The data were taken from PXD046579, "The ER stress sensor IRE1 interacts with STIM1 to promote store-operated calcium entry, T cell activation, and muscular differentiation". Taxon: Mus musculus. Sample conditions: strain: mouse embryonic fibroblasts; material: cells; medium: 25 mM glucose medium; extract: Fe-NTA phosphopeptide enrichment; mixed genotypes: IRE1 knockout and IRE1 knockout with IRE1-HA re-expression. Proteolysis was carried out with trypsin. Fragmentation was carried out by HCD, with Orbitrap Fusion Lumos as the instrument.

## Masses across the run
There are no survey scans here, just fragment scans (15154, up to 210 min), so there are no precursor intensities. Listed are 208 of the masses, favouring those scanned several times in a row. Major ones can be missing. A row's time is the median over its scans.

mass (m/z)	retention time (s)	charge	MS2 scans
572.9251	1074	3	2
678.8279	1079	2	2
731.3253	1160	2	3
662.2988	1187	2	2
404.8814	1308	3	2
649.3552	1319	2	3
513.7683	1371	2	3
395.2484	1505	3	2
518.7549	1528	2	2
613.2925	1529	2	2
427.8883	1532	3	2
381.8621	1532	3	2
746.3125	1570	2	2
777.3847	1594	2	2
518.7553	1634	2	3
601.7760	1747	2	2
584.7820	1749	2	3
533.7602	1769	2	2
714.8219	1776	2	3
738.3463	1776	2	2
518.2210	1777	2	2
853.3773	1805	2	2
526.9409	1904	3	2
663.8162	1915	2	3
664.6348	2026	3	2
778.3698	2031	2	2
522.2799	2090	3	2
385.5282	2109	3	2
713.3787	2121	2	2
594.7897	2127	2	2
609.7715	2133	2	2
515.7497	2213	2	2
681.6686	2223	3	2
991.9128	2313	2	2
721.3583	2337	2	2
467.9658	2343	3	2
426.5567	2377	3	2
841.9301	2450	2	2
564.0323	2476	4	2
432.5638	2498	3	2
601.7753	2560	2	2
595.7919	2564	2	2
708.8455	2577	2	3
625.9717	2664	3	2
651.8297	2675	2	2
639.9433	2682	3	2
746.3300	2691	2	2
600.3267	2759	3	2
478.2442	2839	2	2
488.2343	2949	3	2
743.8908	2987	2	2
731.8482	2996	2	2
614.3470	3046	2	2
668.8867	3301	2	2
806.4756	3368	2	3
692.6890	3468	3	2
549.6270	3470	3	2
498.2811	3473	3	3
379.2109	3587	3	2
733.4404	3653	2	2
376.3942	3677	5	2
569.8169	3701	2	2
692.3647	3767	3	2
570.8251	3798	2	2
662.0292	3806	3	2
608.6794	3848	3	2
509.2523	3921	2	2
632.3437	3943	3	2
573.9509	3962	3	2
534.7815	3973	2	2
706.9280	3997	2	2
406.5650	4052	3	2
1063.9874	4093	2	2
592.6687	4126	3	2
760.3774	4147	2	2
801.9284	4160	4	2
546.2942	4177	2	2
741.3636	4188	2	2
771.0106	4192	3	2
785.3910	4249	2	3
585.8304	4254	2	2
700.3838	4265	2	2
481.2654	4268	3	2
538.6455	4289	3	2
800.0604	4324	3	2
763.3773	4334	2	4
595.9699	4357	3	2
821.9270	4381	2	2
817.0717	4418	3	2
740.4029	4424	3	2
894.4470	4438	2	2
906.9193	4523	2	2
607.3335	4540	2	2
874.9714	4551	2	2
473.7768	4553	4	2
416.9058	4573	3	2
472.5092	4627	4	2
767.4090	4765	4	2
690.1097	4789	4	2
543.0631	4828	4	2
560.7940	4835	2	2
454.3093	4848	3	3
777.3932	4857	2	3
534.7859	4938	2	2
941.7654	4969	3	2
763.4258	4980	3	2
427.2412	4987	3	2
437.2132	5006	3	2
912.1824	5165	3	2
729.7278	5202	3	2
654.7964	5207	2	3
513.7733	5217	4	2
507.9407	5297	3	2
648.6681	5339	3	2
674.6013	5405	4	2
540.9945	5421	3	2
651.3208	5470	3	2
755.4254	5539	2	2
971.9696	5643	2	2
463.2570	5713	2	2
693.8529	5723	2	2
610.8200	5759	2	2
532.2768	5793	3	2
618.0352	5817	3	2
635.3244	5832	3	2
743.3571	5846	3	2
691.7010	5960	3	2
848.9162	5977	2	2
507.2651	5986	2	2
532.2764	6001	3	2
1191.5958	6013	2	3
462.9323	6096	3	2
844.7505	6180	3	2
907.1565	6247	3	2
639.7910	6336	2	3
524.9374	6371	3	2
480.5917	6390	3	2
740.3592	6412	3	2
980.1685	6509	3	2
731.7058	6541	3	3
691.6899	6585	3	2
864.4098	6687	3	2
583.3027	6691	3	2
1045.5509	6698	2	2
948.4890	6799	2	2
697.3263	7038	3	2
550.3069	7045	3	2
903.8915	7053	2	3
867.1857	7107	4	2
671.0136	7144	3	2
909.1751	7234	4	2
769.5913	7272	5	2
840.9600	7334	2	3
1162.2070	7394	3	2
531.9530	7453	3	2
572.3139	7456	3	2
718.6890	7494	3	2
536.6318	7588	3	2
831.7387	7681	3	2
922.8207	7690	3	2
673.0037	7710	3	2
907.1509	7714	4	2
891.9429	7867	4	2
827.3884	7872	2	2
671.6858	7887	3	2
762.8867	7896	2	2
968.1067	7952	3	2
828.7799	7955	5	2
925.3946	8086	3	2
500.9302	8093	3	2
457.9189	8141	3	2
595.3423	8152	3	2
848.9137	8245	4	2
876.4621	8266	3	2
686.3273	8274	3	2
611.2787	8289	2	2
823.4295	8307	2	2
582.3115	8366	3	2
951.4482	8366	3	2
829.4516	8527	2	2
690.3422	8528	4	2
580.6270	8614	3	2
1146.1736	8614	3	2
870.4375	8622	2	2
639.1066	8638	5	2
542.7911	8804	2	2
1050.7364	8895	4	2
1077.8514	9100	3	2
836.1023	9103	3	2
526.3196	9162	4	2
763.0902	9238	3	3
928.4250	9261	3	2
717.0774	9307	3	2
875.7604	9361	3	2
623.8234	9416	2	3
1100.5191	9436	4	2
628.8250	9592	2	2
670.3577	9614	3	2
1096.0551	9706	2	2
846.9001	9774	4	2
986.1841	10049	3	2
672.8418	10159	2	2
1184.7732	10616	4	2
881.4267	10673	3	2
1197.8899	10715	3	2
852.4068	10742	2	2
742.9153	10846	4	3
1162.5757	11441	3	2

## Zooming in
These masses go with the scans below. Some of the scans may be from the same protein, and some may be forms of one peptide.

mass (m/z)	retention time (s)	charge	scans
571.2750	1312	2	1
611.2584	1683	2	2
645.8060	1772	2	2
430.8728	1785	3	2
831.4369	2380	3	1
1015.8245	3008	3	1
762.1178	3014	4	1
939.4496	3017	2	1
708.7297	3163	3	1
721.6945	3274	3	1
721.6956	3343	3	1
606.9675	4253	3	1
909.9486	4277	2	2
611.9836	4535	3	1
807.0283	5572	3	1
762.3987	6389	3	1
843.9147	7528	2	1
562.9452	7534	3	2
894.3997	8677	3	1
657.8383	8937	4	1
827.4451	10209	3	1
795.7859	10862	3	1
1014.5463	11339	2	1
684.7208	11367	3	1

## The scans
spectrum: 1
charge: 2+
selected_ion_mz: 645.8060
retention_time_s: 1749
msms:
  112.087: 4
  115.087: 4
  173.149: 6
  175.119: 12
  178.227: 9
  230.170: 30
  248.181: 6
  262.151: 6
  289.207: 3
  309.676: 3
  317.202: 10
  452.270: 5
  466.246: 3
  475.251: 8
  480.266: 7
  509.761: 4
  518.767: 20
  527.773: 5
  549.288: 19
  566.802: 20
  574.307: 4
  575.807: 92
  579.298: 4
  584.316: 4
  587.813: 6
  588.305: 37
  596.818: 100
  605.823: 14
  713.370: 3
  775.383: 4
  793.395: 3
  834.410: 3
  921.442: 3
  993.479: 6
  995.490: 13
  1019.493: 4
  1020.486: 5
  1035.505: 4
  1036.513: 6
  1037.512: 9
Fragment assignments: 112.087 is imm(R-NH3) | 175.119 is y1 | 230.170 is intact tag | 262.151 is y2 | 289.207 is a1 | 317.202 is b1 | 452.270 is a2 | 466.246 is b6-H3PO4++ | 480.266 is b2 | 509.761 is b7-H3PO4++ | 549.288 is b3-H3PO4 | 596.818 is prec-H3PO4++ | 713.370 is y6-H3PO4 | 775.383 is b5-H3PO4
Putative peptide: (+229.16)-SYS(+79.97)PERSR, high; else (+229.16)-SYSPERS(+79.97)R, very low
Protein: Periphilin-1 (Pphln1, Q8K2H1)

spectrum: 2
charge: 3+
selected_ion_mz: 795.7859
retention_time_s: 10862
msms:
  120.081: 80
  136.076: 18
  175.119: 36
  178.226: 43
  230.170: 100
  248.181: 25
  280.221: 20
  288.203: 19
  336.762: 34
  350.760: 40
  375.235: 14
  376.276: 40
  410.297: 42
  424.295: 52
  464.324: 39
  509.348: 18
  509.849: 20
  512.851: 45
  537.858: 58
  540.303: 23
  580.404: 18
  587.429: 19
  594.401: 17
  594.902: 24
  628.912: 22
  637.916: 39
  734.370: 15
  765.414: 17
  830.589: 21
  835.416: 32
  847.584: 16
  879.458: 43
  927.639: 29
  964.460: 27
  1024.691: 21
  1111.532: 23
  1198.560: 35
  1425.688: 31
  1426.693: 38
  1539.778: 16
Fragment assignments: 120.081 is imm(F) | 175.119 is y1 | 230.170 is intact tag | 288.203 is y2 | 350.760 is b2++ | 375.235 is y3 | 424.295 is b3++ | 509.348 is b5++ | 509.849 is b5++ 13C | 537.858 is b6++ | 587.429 is b1 | 594.401 is b7++ | 594.902 is b7++ 13C | 628.912 is b8-H2O++ | 637.916 is b8++ | 734.370 is y6 | 835.416 is y7 | 847.584 is b3 | 964.460 is y8 | 1111.532 is y9 | 1198.560 is y10 | 1425.688 is y13 | 1426.693 is y13 13C
Putative peptide: (+229.16)-K(+229.16)LFIGGLSFETTEESLR, very high
Protein: Heterogeneous nuclear ribonucleoproteins A2/B1 (Hnrnpa2b1, O88569)

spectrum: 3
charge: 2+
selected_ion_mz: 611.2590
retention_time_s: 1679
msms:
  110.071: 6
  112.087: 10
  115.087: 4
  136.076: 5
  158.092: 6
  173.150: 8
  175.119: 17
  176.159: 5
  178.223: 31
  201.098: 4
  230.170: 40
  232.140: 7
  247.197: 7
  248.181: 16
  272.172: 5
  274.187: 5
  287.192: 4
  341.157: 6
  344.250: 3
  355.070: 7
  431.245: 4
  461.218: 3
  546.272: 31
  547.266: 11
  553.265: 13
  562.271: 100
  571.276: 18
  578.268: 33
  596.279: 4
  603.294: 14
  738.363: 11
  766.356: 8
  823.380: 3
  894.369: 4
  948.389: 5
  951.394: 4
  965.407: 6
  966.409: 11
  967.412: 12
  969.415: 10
Fragment assignments: 112.087 is imm(R-NH3) | 136.076 is imm(Y) | 158.092 is y1-NH3 | 175.119 is y1 | 230.170 is intact tag | 232.140 is y2 | 287.192 is b1 | 431.245 is b3 | 546.272 is b4 | 562.271 is prec-H3PO4++ | 578.268 is y6-H3PO4 | 603.294 is b5 | 738.363 is a6 | 766.356 is b6 | 823.380 is b7
Putative peptide: (+229.16)-GGSDGYGS(+79.97)GR, very high
Protein: Heterogeneous nuclear ribonucleoproteins A2/B1 (Hnrnpa2b1, O88569)

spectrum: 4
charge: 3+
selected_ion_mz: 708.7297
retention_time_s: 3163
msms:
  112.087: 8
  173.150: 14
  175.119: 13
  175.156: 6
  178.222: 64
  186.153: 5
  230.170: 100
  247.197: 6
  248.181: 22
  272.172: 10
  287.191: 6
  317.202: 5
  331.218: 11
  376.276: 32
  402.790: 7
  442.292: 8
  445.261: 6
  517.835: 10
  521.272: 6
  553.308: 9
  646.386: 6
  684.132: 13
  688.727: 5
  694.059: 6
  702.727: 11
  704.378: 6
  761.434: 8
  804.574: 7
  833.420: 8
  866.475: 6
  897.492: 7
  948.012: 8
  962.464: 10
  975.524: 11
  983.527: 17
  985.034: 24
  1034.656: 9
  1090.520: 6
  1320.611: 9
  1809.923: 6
Fragment assignments: 230.170 is intact tag | 331.218 is b1 | 376.276 is y1 | 402.790 is y3++ | 445.261 is b2 | 517.835 is y5++ | 646.386 is y7++ | 702.727 is prec-H2O+++ | 704.378 is b5 | 761.434 is y9++ | 804.574 is y3 | 833.420 is b6 | 897.492 is y12++ | 962.464 is b7 | 1034.656 is y5 | 1090.520 is b8 | 1320.611 is b10
Putative peptide: (+229.16)-TNGTTEEQTEAK(+229.16)K(+229.16), very high
Protein: Cell growth-regulating nucleolar protein (Lyar, Q08288)

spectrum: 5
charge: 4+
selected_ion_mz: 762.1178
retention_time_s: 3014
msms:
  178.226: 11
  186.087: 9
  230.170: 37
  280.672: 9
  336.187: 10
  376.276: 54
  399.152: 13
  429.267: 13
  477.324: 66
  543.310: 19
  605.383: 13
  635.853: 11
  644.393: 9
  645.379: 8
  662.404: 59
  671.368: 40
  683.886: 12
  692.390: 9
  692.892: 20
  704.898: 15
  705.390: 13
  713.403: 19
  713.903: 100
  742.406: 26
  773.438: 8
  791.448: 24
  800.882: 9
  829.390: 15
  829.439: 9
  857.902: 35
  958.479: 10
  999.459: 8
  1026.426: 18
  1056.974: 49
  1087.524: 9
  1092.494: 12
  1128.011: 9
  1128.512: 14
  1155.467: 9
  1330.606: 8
Fragment assignments: 186.087 is internal QG | 230.170 is intact tag | 376.276 is y1 | 399.152 is internal PGED | 429.267 is b2 | 477.324 is y2 | 543.310 is b4 | 605.383 is y3 | 644.393 is y4-H2O | 645.379 is y4-NH3 | 662.404 is y4 | 671.368 is b5 | 742.406 is b6 | 773.438 is y5-H2O | 791.448 is y5 | 800.882 is b14++ | 829.390 is b15++ | 829.439 is b7 | 857.902 is b16++ | 958.479 is b8 | 999.459 is b19++ | 1056.974 is b20++ | 1087.524 is b9 | 1092.494 is b21++ | 1128.011 is b22++ | 1128.512 is b22++ 13C | 1330.606 is b12
Putative peptide: (+229.16)-AQGGQASEEGADRNGGPGEDAAEGQTK(+229.16), very high
Protein: Cell growth-regulating nucleolar protein (Lyar, Q08288)

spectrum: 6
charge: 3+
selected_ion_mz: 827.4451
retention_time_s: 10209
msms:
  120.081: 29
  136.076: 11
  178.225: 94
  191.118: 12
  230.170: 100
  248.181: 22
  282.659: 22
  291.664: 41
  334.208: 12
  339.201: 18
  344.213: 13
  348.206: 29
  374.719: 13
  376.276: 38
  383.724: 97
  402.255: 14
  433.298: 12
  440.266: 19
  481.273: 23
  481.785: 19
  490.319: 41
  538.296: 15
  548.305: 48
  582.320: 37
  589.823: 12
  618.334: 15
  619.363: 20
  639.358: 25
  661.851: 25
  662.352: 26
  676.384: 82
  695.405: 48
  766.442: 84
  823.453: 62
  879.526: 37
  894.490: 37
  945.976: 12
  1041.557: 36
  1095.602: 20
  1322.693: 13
Fragment assignments: 120.081 is imm(F) | 230.170 is intact tag | 282.659 is b3-H2O++ | 291.664 is b3++ | 339.201 is b4-H2O++ | 344.213 is b1 | 348.206 is b4++ | 374.719 is b5-H2O++ | 376.276 is y1 | 383.724 is b5++ | 440.266 is b6++ | 481.273 is b2 | 481.785 is b7-H2O++ | 490.319 is y2 | 548.305 is b8++ | 582.320 is b3 | 589.823 is b9-H2O++ | 618.334 is b10-H2O++ | 619.363 is y3 | 661.851 is b11-H2O++ | 662.352 is b11-H2O++ 13C | 676.384 is y4 | 695.405 is b4 | 766.442 is b5 | 823.453 is y5 | 879.526 is b6 | 894.490 is y6 | 1041.557 is y7 | 1095.602 is b8 | 1322.693 is b11-H2O
Putative peptide: (+229.16)-NHTLALTDTGSVFAFGENK(+229.16), very high
Protein: Protein RCC2 (Rcc2, Q8BK67)

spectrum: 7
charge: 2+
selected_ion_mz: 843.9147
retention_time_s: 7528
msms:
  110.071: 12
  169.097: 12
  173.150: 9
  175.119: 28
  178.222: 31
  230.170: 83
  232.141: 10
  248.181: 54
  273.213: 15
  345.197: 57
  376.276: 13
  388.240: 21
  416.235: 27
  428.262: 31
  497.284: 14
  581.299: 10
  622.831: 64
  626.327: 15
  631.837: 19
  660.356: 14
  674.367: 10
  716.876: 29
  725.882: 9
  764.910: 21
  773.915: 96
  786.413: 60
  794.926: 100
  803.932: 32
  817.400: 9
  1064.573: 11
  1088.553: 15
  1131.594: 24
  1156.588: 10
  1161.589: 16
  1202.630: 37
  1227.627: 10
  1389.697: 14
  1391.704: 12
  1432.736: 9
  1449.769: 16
Fragment assignments: 175.119 is y1 | 230.170 is intact tag | 232.141 is y2 | 345.197 is b1 | 388.240 is a2 | 416.235 is b2 | 428.262 is y4 | 497.284 is y5-H3PO4 | 581.299 is b8-H3PO4++ | 622.831 is y11-H3PO4++ | 626.327 is y6-H3PO4 | 660.356 is b4 | 794.926 is prec-H3PO4++ | 1161.589 is b8-H3PO4
Putative peptide: (+229.16)-DAPFFRES(+79.97)PVGR, very high
Protein: Periphilin-1 (Pphln1, Q8K2H1)

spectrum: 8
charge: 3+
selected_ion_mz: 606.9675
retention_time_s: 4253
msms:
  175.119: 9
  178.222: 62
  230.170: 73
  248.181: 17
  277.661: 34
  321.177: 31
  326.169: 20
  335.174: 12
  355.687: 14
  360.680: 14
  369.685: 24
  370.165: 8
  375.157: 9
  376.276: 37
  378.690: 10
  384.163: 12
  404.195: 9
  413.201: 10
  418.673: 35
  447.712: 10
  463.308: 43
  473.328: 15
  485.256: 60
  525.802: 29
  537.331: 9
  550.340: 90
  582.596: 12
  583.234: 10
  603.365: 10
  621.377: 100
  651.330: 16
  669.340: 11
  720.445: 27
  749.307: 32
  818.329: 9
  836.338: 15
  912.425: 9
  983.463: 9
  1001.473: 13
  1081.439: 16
Fragment assignments: 230.170 is intact tag | 376.276 is y1 | 463.308 is y2 | 485.256 is b3-H3PO4 | 550.340 is y3 | 583.234 is b3 | 603.365 is y4-H2O | 621.377 is y4 | 669.340 is b5-H3PO4 | 720.445 is y5 | 749.307 is b5-H2O | 836.338 is b6-H2O | 1001.473 is b9-H3PO4 | 1081.439 is b9-H2O
Putative peptide: (+229.16)-DAS(+79.97)PSSSSAVASSK(+229.16), very high
Protein: Periphilin-1 (Pphln1, Q8K2H1)

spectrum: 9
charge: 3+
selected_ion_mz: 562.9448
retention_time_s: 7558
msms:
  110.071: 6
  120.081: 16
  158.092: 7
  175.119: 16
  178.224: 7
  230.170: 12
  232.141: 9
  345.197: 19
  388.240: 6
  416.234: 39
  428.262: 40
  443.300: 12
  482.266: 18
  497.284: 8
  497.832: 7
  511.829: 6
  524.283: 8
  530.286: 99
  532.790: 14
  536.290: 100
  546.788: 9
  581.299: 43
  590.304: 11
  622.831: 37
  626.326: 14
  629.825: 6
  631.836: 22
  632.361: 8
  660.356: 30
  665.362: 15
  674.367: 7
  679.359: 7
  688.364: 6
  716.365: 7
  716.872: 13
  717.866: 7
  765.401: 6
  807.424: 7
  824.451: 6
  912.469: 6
Same neutral mass as scan 7, in a different charge state and at about the same time. The peaks in common include that scan's b1, b2, b4, y1, y2 and y4.
Fragment assignments: 120.081 is imm(F) | 158.092 is y1-NH3 | 175.119 is y1 | 230.170 is intact tag | 232.141 is y2 | 345.197 is b1 | 388.240 is a2 | 416.234 is b2 | 428.262 is y4 | 482.266 is b6++ | 497.284 is y5-H3PO4 | 530.286 is prec-H3PO4+++ | 546.788 is b7++ | 581.299 is b8-H3PO4++ | 622.831 is y11-H3PO4++ | 626.326 is y6-H3PO4 | 629.825 is b9-H3PO4++ | 632.361 is a4 | 660.356 is b4 | 679.359 is b10-H3PO4++ | 807.424 is b5
Putative peptide: (+229.16)-DAPFFRES(+79.97)PVGR, very high
Protein: Periphilin-1 (Pphln1, Q8K2H1)

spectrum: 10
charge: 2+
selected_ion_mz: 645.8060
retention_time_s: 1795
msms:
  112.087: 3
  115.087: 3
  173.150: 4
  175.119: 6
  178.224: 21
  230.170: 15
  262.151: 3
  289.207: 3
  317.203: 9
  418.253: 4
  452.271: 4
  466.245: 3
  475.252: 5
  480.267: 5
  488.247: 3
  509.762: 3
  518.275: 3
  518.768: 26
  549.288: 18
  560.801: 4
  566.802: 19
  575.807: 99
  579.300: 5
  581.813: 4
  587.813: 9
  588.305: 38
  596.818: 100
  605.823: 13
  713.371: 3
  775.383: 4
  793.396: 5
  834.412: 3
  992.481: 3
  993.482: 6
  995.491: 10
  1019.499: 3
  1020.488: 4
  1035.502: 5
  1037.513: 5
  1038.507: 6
The same precursor as scan 1. Recurring here: scan 1's b1, b2, y1 and y2.
Fragment assignments: 112.087 is imm(R-NH3) | 175.119 is y1 | 230.170 is intact tag | 262.151 is y2 | 289.207 is a1 | 317.203 is b1 | 418.253 is y3 | 452.271 is a2 | 466.245 is b6-H3PO4++ | 480.267 is b2 | 509.762 is b7-H3PO4++ | 549.288 is b3-H3PO4 | 596.818 is prec-H3PO4++ | 713.371 is y6-H3PO4 | 775.383 is b5-H3PO4
Putative peptide: (+229.16)-SYS(+79.97)PERSR, very high
Protein: Periphilin-1 (Pphln1, Q8K2H1)

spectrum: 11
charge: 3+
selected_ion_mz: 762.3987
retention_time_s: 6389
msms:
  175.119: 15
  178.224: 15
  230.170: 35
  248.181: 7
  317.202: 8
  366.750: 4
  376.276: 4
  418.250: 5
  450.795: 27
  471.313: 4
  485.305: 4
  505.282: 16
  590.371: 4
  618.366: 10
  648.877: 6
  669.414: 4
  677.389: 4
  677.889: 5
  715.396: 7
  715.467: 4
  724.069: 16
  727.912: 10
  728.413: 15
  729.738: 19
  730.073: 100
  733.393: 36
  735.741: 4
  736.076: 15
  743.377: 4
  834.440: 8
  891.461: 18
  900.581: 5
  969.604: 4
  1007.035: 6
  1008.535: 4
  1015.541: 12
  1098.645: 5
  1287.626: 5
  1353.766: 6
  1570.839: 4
Fragment assignments: 175.119 is y1 | 230.170 is intact tag | 317.202 is b1 | 366.750 is y4++ | 418.250 is b2 | 450.795 is y6++ | 485.305 is y7-H3PO4++ | 505.282 is b3 | 590.371 is a4 | 618.366 is b4 | 648.877 is y10-H3PO4++ | 677.389 is y11-H3PO4++ | 677.889 is y11-H3PO4++ 13C | 715.467 is y4-NH3 | 727.912 is y12-H3PO4++ | 728.413 is y12-H3PO4++ 13C | 729.738 is prec-H3PO4+++ | 733.393 is b5 | 834.440 is b6 | 891.461 is b7 | 900.581 is y6 | 969.604 is y7-H3PO4 | 1098.645 is y8-H3PO4 | 1287.626 is b11-H3PO4 | 1353.766 is y11-H3PO4
Putative peptide: (+229.16)-STSIDTGPTES(+79.97)PASLK(+229.16)R, very high
Protein: Intersectin-1 (Itsn1, Q9Z0R4)

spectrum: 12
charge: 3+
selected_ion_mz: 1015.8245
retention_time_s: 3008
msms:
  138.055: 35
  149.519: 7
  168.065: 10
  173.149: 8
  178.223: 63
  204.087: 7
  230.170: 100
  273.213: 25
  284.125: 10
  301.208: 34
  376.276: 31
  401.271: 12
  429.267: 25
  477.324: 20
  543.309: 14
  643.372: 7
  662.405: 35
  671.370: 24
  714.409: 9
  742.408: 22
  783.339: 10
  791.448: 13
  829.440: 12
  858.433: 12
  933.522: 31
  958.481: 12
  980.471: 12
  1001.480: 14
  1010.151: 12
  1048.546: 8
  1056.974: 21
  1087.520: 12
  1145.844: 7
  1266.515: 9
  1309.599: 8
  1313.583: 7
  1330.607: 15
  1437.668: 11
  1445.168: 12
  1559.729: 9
Same neutral mass as scan 5, in a different charge state and at about the same time. The peaks in common include scan 5's b8, b9, b12, b20++, y1, y2, y4 and y5.
Fragment assignments: 230.170 is intact tag | 273.213 is a1 | 284.125 is internal PGE | 301.208 is b1 | 376.276 is y1 | 401.271 is a2 | 429.267 is b2 | 477.324 is y2 | 543.309 is b4 | 643.372 is a5 | 662.405 is y4 | 671.370 is b5 | 714.409 is a6 | 742.408 is b6 | 791.448 is y5 | 829.440 is b7 | 858.433 is y15++ | 933.522 is y7 | 958.481 is b8 | 1010.151 is prec-NH3+++ | 1048.546 is y8 | 1056.974 is b20++ | 1087.520 is b9 | 1313.583 is b12-NH3 | 1330.607 is b12
Putative peptide: (+229.16)-AQGGQASEEGADRNGGPGEDAAEGQTK(+229.16), very high
Protein: Cell growth-regulating nucleolar protein (Lyar, Q08288)

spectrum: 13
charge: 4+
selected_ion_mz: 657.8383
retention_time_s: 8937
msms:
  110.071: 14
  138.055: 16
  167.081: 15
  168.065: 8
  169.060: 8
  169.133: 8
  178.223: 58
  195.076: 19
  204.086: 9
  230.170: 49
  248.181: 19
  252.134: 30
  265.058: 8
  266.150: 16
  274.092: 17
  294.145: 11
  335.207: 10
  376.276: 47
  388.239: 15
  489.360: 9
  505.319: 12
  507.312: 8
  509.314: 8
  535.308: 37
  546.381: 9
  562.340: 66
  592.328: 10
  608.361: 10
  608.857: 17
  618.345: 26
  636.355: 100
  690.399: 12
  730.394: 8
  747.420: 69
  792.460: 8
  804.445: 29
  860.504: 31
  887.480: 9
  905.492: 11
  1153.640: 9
Fragment assignments: 230.170 is intact tag | 265.058 is internal S(+79.97)P | 376.276 is y1 | 388.239 is b2 | 505.319 is y2 | 507.312 is a3 | 535.308 is b3 | 562.340 is y3 | 608.361 is a4 | 618.345 is b4-H2O | 636.355 is b4 | 690.399 is y4 | 730.394 is y5-NH3 | 747.420 is y5 | 804.445 is b6 | 860.504 is y6 | 887.480 is b7-H2O | 905.492 is b7
Putative peptide: (+229.16)-SAFTPATATGSS(+79.97)PSPVLGQGEK(+229.16), low; else (+229.16)-SAFTPATATGSSPS(+79.97)PVLGQGEK(+229.16), very low; else (+229.16)-SAFTPATATGS(+79.97)SPSPVLGQGEK(+229.16), very low; else (+229.16)-SAFTPATAT(+79.97)GSSPSPVLGQGEK(+229.16), very low
Protein: Intersectin-1 (Itsn1, Q9Z0R4)

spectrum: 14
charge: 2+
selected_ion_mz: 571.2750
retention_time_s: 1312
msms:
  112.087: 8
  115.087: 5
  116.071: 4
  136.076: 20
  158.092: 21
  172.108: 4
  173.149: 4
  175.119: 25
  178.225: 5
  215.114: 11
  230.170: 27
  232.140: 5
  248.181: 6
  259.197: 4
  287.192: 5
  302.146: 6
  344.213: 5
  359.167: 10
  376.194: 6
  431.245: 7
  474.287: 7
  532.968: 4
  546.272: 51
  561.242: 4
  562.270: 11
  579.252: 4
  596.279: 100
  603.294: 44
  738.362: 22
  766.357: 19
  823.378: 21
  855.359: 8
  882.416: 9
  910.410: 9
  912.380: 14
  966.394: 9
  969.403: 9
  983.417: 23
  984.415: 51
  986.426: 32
Compared with scan 3, the neutral mass is about 79.97 Da lighter. The peaks in common include that scan's b1, b3, b4, b5, b6, b7, y1 and y2.
Fragment assignments: 112.087 is imm(R-NH3) | 136.076 is imm(Y) | 158.092 is y1-NH3 | 175.119 is y1 | 215.114 is y2-NH3 | 230.170 is intact tag | 232.140 is y2 | 259.197 is a1 | 287.192 is b1 | 302.146 is y3-NH3 | 344.213 is b2 | 359.167 is y4-NH3 | 376.194 is y4 | 431.245 is b3 | 546.272 is b4 | 562.270 is prec-H2O++ | 579.252 is y6-NH3 | 596.279 is y6 | 603.294 is b5 | 738.362 is a6 | 766.357 is b6 | 823.378 is b7 | 855.359 is y9 | 882.416 is a8 | 910.410 is b8
Putative peptide: (+229.16)-GGSDGYGSGR, very high
Protein: Heterogeneous nuclear ribonucleoproteins A2/B1 (Hnrnpa2b1, O88569)

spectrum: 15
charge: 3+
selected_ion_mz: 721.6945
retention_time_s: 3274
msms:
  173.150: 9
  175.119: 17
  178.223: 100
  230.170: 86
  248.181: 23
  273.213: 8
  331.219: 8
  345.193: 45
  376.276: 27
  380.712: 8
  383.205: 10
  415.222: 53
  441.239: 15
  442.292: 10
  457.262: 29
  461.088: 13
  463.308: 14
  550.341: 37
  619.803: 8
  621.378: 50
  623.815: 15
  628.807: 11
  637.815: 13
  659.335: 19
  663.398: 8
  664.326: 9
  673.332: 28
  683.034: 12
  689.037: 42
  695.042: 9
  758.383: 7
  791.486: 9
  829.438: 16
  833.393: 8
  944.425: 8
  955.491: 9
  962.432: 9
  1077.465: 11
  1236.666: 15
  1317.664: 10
Against scan 8, this peptide measures about 344.18 Da heavier. Shared peaks include that scan's y1, y2, y3 and y4.
Fragment assignments: 230.170 is intact tag | 331.219 is b1 | 345.193 is b4++ | 376.276 is y1 | 380.712 is b5++ | 415.222 is b6-H3PO4++ | 463.308 is y2 | 550.341 is y3 | 621.378 is y4 | 637.815 is b11-H3PO4++ | 673.332 is b12-H3PO4++ | 689.037 is prec-H3PO4+++ | 758.383 is b14-H3PO4++ | 791.486 is y6 | 829.438 is b6-H3PO4 | 1236.666 is y11
Putative peptide: (+229.16)-TSRDAS(+79.97)PSSSSAVASSK(+229.16), very high
Protein: Periphilin-1 (Pphln1, Q8K2H1)

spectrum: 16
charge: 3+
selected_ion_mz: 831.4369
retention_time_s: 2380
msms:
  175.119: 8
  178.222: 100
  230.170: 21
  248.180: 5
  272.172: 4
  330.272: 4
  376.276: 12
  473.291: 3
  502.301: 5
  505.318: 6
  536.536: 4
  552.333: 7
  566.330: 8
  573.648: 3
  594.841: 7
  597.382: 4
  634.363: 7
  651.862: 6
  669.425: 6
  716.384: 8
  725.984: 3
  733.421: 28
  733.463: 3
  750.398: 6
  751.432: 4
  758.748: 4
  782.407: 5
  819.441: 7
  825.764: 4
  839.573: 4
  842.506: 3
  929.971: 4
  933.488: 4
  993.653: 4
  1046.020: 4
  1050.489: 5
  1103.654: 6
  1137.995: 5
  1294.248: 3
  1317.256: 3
Fragment assignments: 230.170 is intact tag | 376.276 is y1 | 502.301 is b7++ | 505.318 is y2 | 566.330 is b9++ | 594.841 is b10++ | 634.363 is y3 | 651.862 is b12++ | 716.384 is b13++ | 819.441 is y5 | 825.764 is prec-NH3+++ | 842.506 is b5-NH3 | 929.971 is b17++ | 933.488 is y6
Putative peptide: (+229.16)-K(+229.16)SAGGSGGAGGGEQNGQEEK(+229.16), very high
Protein: Mothers against decapentaplegic homolog 2 (Smad2, Q62432)

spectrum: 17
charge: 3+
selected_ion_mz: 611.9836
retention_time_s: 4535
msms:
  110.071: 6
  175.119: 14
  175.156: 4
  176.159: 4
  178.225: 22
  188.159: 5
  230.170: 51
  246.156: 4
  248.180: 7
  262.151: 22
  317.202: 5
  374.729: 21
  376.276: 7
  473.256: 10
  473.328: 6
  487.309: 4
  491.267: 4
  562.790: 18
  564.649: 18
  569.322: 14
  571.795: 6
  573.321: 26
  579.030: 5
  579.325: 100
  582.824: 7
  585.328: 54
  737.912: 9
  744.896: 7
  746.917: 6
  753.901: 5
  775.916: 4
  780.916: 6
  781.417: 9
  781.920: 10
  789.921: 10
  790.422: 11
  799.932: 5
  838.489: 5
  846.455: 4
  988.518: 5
Fragment assignments: 175.119 is y1 | 230.170 is intact tag | 262.151 is y2 | 317.202 is b1 | 374.729 is y4++ | 473.256 is b3-H3PO4 | 579.325 is prec-H3PO4+++ | 582.824 is y8++ | 737.912 is b10-H3PO4++ | 846.455 is y5-NH3 | 988.518 is b8-H3PO4
Putative peptide: (+229.16)-SS(+79.97)SVTSIDK(+229.16)ESR, very low; else (+229.16)-SSSVTS(+79.97)IDK(+229.16)ESR, very low; else (+229.16)-SSSVT(+79.97)SIDK(+229.16)ESR, very low; else (+229.16)-SSS(+79.97)VTSIDK(+229.16)ESR, very low
Protein: Syntaxin-binding protein 5 (Stxbp5, Q8K400)

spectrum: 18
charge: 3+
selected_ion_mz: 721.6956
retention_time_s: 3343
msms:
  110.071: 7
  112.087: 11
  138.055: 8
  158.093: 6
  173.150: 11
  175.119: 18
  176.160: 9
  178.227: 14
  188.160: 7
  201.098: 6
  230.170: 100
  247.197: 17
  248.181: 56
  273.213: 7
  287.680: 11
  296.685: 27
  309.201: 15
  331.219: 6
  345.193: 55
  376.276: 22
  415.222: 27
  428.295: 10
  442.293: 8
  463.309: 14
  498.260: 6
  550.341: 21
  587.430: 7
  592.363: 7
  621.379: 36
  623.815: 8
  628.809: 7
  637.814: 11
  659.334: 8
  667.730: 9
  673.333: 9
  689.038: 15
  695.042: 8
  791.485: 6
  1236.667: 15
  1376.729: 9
The same precursor as scan 15. Recurring here: scan 15's b1, b4++, y1, y2, y3, y4, y6 and y11.
Fragment assignments: 112.087 is imm(R-NH3) | 230.170 is intact tag | 287.680 is b3++ | 331.219 is b1 | 345.193 is b4++ | 376.276 is y1 | 415.222 is b6-H3PO4++ | 463.309 is y2 | 550.341 is y3 | 621.379 is y4 | 637.814 is b11-H3PO4++ | 673.333 is b12-H3PO4++ | 689.038 is prec-H3PO4+++ | 791.485 is y6 | 1236.667 is y11 | 1376.729 is y13-H3PO4
Putative peptide: (+229.16)-TSRDAS(+79.97)PSSSSAVASSK(+229.16), very high
Protein: Periphilin-1 (Pphln1, Q8K2H1)

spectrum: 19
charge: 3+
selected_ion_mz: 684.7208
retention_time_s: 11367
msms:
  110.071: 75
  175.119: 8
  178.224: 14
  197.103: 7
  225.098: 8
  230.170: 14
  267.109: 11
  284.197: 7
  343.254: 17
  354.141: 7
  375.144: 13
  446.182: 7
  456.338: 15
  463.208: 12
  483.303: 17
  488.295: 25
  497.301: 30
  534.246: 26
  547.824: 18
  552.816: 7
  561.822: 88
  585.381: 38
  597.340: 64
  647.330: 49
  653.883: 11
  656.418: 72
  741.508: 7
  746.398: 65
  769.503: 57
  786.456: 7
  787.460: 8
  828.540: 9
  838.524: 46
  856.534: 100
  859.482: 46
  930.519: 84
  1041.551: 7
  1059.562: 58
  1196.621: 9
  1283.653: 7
Fragment assignments: 110.071 is imm(H) | 175.119 is y1 | 197.103 is internal SH-CO | 225.098 is internal SH | 230.170 is intact tag | 267.109 is internal HE | 284.197 is internal AIV | 343.254 is b1 | 354.141 is internal SHE | 375.144 is y3-NH3 | 446.182 is y4-NH3 | 456.338 is b2 | 463.208 is y4 | 488.295 is b7-H2O++ | 497.301 is b7++ | 534.246 is y5 | 552.816 is b8-H2O++ | 561.822 is b8++ | 585.381 is b3 | 597.340 is b9++ | 647.330 is y6 | 653.883 is b10++ | 656.418 is b4 | 741.508 is a5 | 746.398 is y7 | 769.503 is b5 | 828.540 is a6 | 838.524 is b6-H2O | 856.534 is b6 | 859.482 is y8 | 930.519 is y9 | 1041.551 is y10-H2O | 1059.562 is y10 | 1196.621 is y11 | 1283.653 is y12
Putative peptide: (+229.16)-LIEALSHEAIVLAAC(+57.02)GR, very high
Protein: Protein RCC2 (Rcc2, Q8BK67)

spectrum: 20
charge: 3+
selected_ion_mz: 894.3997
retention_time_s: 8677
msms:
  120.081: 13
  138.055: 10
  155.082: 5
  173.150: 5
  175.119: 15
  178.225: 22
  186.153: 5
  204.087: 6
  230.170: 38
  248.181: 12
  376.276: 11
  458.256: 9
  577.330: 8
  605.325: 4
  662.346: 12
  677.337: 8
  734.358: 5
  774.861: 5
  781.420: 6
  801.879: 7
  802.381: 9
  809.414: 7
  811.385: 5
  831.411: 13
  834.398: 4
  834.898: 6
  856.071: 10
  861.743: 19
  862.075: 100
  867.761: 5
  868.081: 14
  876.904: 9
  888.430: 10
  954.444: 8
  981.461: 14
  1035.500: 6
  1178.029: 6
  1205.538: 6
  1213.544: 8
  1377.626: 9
Fragment assignments: 120.081 is imm(F) | 175.119 is y1 | 230.170 is intact tag | 458.256 is b3 | 577.330 is a4 | 605.325 is b4 | 662.346 is b5 | 677.337 is y6 | 734.358 is y7 | 774.861 is b15-H3PO4++ | 781.420 is a6 | 801.879 is y17-H3PO4++ | 802.381 is y17-H3PO4++ 13C | 809.414 is b6 | 831.411 is y8 | 861.743 is prec-H3PO4+++ | 876.904 is b17-H3PO4++ | 888.430 is y9 | 981.461 is b8 | 1035.500 is y10 | 1377.626 is y15
Putative peptide: (+229.16)-GGNFGFGDS(+79.97)RGGGGNFGPGPGSNFR, very high
Protein: Heterogeneous nuclear ribonucleoproteins A2/B1 (Hnrnpa2b1, O88569)

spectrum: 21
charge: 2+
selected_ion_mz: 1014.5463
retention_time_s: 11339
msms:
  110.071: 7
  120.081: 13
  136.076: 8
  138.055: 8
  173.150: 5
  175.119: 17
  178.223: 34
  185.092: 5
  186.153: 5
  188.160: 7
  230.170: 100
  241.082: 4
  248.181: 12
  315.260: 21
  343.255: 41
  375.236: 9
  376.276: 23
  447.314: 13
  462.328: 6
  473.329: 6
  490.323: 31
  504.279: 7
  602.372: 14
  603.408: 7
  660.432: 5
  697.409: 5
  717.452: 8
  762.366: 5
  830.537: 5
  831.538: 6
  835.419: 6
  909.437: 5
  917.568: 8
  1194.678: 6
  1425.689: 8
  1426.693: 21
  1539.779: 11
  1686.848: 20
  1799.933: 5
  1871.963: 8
Compared with scan 2, the neutral mass is about 357.26 Da lighter. Recurring here: scan 2's y1, y3, y7 and y13. Shifted by that mass: that scan's b3 to 490.323 (b2 here).
Fragment assignments: 120.081 is imm(F) | 175.119 is y1 | 230.170 is intact tag | 315.260 is a1 | 343.255 is b1 | 375.236 is y3 | 462.328 is a2 | 490.323 is b2 | 504.279 is y4 | 603.408 is b3 | 660.432 is b4 | 717.452 is b5 | 830.537 is b6 | 835.419 is y7 | 917.568 is b7 | 1425.689 is y13
Putative peptide: (+229.16)-LFIGGLSFETTEESLR, very high
Protein: Heterogeneous nuclear ribonucleoproteins A2/B1 (Hnrnpa2b1, O88569)

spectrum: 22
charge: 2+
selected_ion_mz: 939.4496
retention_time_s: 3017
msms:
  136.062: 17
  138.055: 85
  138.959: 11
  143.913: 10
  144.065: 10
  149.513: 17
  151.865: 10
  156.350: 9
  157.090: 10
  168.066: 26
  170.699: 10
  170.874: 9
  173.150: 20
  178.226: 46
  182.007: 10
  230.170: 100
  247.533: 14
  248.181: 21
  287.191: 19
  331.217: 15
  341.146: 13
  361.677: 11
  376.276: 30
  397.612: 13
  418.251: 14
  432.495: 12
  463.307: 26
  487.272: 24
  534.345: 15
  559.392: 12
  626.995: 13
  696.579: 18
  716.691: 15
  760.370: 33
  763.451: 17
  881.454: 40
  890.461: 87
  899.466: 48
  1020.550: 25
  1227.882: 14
Fragment assignments: 230.170 is intact tag | 331.217 is b1 | 376.276 is y1 | 418.251 is b2 | 463.307 is y2 | 487.272 is b3-H3PO4 | 534.345 is y3 | 760.370 is b6-H3PO4 | 763.451 is y5 | 890.461 is prec-H3PO4++ | 1020.550 is y7
Putative peptide: (+229.16)-TSS(+79.97)ASDQETQASK(+229.16), low; else (+229.16)-TSSAS(+79.97)DQETQASK(+229.16), very low
Protein: Serine/threonine-protein kinase MRCK beta (Cdc42bpb, Q7TT50)

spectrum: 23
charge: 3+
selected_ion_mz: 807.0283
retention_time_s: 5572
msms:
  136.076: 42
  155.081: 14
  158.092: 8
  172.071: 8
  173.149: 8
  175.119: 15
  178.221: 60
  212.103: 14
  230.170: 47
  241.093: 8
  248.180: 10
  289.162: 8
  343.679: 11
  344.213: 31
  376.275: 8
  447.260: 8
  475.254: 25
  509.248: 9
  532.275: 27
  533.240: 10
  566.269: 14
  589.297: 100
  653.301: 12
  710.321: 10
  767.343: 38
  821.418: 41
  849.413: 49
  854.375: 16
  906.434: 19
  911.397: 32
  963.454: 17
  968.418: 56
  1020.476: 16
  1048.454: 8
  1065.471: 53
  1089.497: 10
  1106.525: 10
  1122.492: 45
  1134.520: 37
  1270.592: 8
Fragment assignments: 136.076 is imm(Y) | 155.081 is internal GP | 158.092 is y1-NH3 | 172.071 is internal GN | 175.119 is y1 | 212.103 is internal GGP | 230.170 is intact tag | 289.162 is y3 | 344.213 is b1 | 447.260 is a2 | 475.254 is b2 | 509.248 is y5 | 532.275 is b3 | 533.240 is y13++ | 566.269 is y6 | 589.297 is b4 | 653.301 is y7 | 710.321 is y8 | 767.343 is y9 | 821.418 is a6 | 849.413 is b6 | 854.375 is y10 | 906.434 is b7 | 911.397 is y11 | 963.454 is b8 | 968.418 is y12 | 1020.476 is b9 | 1048.454 is y13-NH3 | 1065.471 is y13 | 1106.525 is a10 | 1122.492 is y14 | 1134.520 is b10
Putative peptide: (+229.16)-NMGGPYGGGNYGPGGSGGSGGYGGR, very high
Protein: Heterogeneous nuclear ribonucleoproteins A2/B1 (Hnrnpa2b1, O88569)

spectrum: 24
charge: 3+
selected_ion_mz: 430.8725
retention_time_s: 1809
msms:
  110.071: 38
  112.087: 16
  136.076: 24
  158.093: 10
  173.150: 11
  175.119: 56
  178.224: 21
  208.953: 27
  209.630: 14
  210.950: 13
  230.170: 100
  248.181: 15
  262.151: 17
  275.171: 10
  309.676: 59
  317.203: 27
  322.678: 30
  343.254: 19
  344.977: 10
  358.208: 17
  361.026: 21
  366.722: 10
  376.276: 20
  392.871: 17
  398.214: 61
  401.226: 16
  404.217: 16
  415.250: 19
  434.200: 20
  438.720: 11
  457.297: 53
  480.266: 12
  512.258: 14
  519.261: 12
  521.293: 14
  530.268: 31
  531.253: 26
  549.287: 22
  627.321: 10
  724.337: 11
Same neutral mass as scan 1, at another charge. Recurring here: scan 1's b1, b2, y1 and y2.
Fragment assignments: 112.087 is imm(R-NH3) | 136.076 is imm(Y) | 158.093 is y1-NH3 | 175.119 is y1 | 209.630 is y3++ | 230.170 is intact tag | 262.151 is y2 | 317.203 is b1 | 322.678 is y5++ | 398.214 is prec-H3PO4+++ | 401.226 is y3-NH3 | 438.720 is y7-H3PO4++ | 480.266 is b2 | 530.268 is y4-NH3 | 549.287 is b3-H3PO4 | 627.321 is y5-NH3
Putative peptide: (+229.16)-SYS(+79.97)PERSR, very high
Protein: Periphilin-1 (Pphln1, Q8K2H1)

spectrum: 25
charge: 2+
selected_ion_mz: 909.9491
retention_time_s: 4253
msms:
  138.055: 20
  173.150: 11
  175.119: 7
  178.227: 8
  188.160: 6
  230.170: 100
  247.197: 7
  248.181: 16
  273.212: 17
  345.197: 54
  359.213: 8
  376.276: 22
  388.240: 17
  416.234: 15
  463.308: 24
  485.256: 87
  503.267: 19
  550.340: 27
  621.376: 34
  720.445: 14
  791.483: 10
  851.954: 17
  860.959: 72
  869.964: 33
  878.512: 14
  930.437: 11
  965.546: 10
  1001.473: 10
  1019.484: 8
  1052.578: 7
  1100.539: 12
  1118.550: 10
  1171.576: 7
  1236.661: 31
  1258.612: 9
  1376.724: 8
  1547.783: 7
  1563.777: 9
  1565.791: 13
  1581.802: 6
The same neutral mass as scan 8, at another charge and at about the same time. Recurring here: scan 8's y1, y2, y3, y4 and y5.
Fragment assignments: 230.170 is intact tag | 345.197 is b1 | 376.276 is y1 | 388.240 is a2 | 416.234 is b2 | 463.308 is y2 | 485.256 is b3-H3PO4 | 550.340 is y3 | 621.376 is y4 | 720.445 is y5 | 791.483 is y6 | 860.959 is prec-H3PO4++ | 878.512 is y7 | 930.437 is b8-H3PO4 | 965.546 is y8 | 1001.473 is b9-H3PO4 | 1052.578 is y9 | 1100.539 is b10-H3PO4 | 1171.576 is b11-H3PO4 | 1236.661 is y11 | 1258.612 is b12-H3PO4 | 1376.724 is y13-H3PO4
Putative peptide: (+229.16)-DAS(+79.97)PSSSSAVASSK(+229.16), high; else (+229.16)-DASPS(+79.97)SSSAVASSK(+229.16), very low
Protein: Periphilin-1 (Pphln1, Q8K2H1)

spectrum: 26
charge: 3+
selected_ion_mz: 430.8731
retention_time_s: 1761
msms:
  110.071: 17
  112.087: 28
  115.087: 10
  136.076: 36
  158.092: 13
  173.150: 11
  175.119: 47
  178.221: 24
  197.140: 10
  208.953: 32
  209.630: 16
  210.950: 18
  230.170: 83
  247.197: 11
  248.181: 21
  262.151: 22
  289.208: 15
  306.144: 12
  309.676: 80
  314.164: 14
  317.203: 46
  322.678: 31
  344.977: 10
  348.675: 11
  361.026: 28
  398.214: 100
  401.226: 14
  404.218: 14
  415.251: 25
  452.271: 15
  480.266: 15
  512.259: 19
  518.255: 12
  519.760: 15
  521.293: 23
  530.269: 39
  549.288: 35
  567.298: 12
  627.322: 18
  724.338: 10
The same neutral mass as scan 1, at another charge and at about the same time. Shared peaks include that scan's b1, b2, y1 and y2.
Fragment assignments: 112.087 is imm(R-NH3) | 136.076 is imm(Y) | 158.092 is y1-NH3 | 175.119 is y1 | 209.630 is y3++ | 230.170 is intact tag | 262.151 is y2 | 289.208 is a1 | 314.164 is y5-NH3++ | 317.203 is b1 | 322.678 is y5++ | 398.214 is prec-H3PO4+++ | 401.226 is y3-NH3 | 452.271 is a2 | 480.266 is b2 | 530.269 is y4-NH3 | 549.288 is b3-H3PO4 | 627.322 is y5-NH3
Putative peptide: (+229.16)-SYS(+79.97)PERSR, very high
Protein: Periphilin-1 (Pphln1, Q8K2H1)

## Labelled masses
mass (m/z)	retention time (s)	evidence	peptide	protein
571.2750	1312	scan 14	(+229.16)-GGSDGYGSGR	Hnrnpa2b1
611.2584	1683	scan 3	(+229.16)-GGSDGYGS(+79.97)GR	Hnrnpa2b1
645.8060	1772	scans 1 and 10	(+229.16)-SYS(+79.97)PERSR	Pphln1
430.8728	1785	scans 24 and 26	(+229.16)-SYS(+79.97)PERSR	Pphln1
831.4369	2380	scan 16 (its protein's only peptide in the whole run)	(+229.16)-K(+229.16)SAGGSGGAGGGEQNGQEEK(+229.16)	Smad2 (rests on one peptide)
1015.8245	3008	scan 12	(+229.16)-AQGGQASEEGADRNGGPGEDAAEGQTK(+229.16)	Lyar
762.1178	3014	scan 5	(+229.16)-AQGGQASEEGADRNGGPGEDAAEGQTK(+229.16)	Lyar
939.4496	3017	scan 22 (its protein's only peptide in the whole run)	(+229.16)-TSS(+79.97)ASDQETQASK(+229.16) (site uncertain)	Cdc42bpb (rests on one peptide)
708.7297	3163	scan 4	(+229.16)-TNGTTEEQTEAK(+229.16)K(+229.16)	Lyar
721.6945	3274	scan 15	(+229.16)-TSRDAS(+79.97)PSSSSAVASSK(+229.16)	Pphln1
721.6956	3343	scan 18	(+229.16)-TSRDAS(+79.97)PSSSSAVASSK(+229.16)	Pphln1
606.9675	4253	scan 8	(+229.16)-DAS(+79.97)PSSSSAVASSK(+229.16)	Pphln1
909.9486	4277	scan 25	(+229.16)-DAS(+79.97)PSSSSAVASSK(+229.16) (site uncertain)	Pphln1
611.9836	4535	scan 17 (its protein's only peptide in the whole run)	(+229.16)-SS(+79.97)SVTSIDK(+229.16)ESR (site uncertain)	Stxbp5 (rests on one peptide)
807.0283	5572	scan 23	(+229.16)-NMGGPYGGGNYGPGGSGGSGGYGGR	Hnrnpa2b1
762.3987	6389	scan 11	(+229.16)-STSIDTGPTES(+79.97)PASLK(+229.16)R	Itsn1
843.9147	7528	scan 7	(+229.16)-DAPFFRES(+79.97)PVGR	Pphln1
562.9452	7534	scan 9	(+229.16)-DAPFFRES(+79.97)PVGR	Pphln1
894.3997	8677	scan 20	(+229.16)-GGNFGFGDS(+79.97)RGGGGNFGPGPGSNFR	Hnrnpa2b1
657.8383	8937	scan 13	(+229.16)-SAFTPATATGSS(+79.97)PSPVLGQGEK(+229.16) (site uncertain)	Itsn1
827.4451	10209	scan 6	(+229.16)-NHTLALTDTGSVFAFGENK(+229.16)	Rcc2
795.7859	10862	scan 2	(+229.16)-K(+229.16)LFIGGLSFETTEESLR	Hnrnpa2b1
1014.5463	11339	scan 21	(+229.16)-LFIGGLSFETTEESLR	Hnrnpa2b1
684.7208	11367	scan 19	(+229.16)-LIEALSHEAIVLAAC(+57.02)GR	Rcc2

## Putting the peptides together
- Scans 1, 7, 8, 9, 10, 15, 18, 24, 25 and 26: 4 peptides of Periphilin-1 (Pphln1, Q8K2H1). These scans cover residues 140-151, 167-174 and 214-230 of its 381 residues.
- Scans 2, 3, 14, 20, 21 and 23: 5 peptides of Heterogeneous nuclear ribonucleoproteins A2/B1 (Hnrnpa2b1, O88569). These scans cover residues 22-38, 204-238 and 326-350 of its 353 residues.
- Scans 4, 5 and 12: 2 peptides of Cell growth-regulating nucleolar protein (Lyar, Q08288). These scans cover residues 171-183 and 247-273 of its 388 residues.
- Scans 6 and 19: 2 peptides of Protein RCC2 (Rcc2, Q8BK67). These scans cover residues 193-228 of its 520 residues.
- Scans 11 and 13: 2 peptides of Intersectin-1 (Itsn1, Q9Z0R4). These scans cover residues 884-905 and 969-985 of its 1714 residues.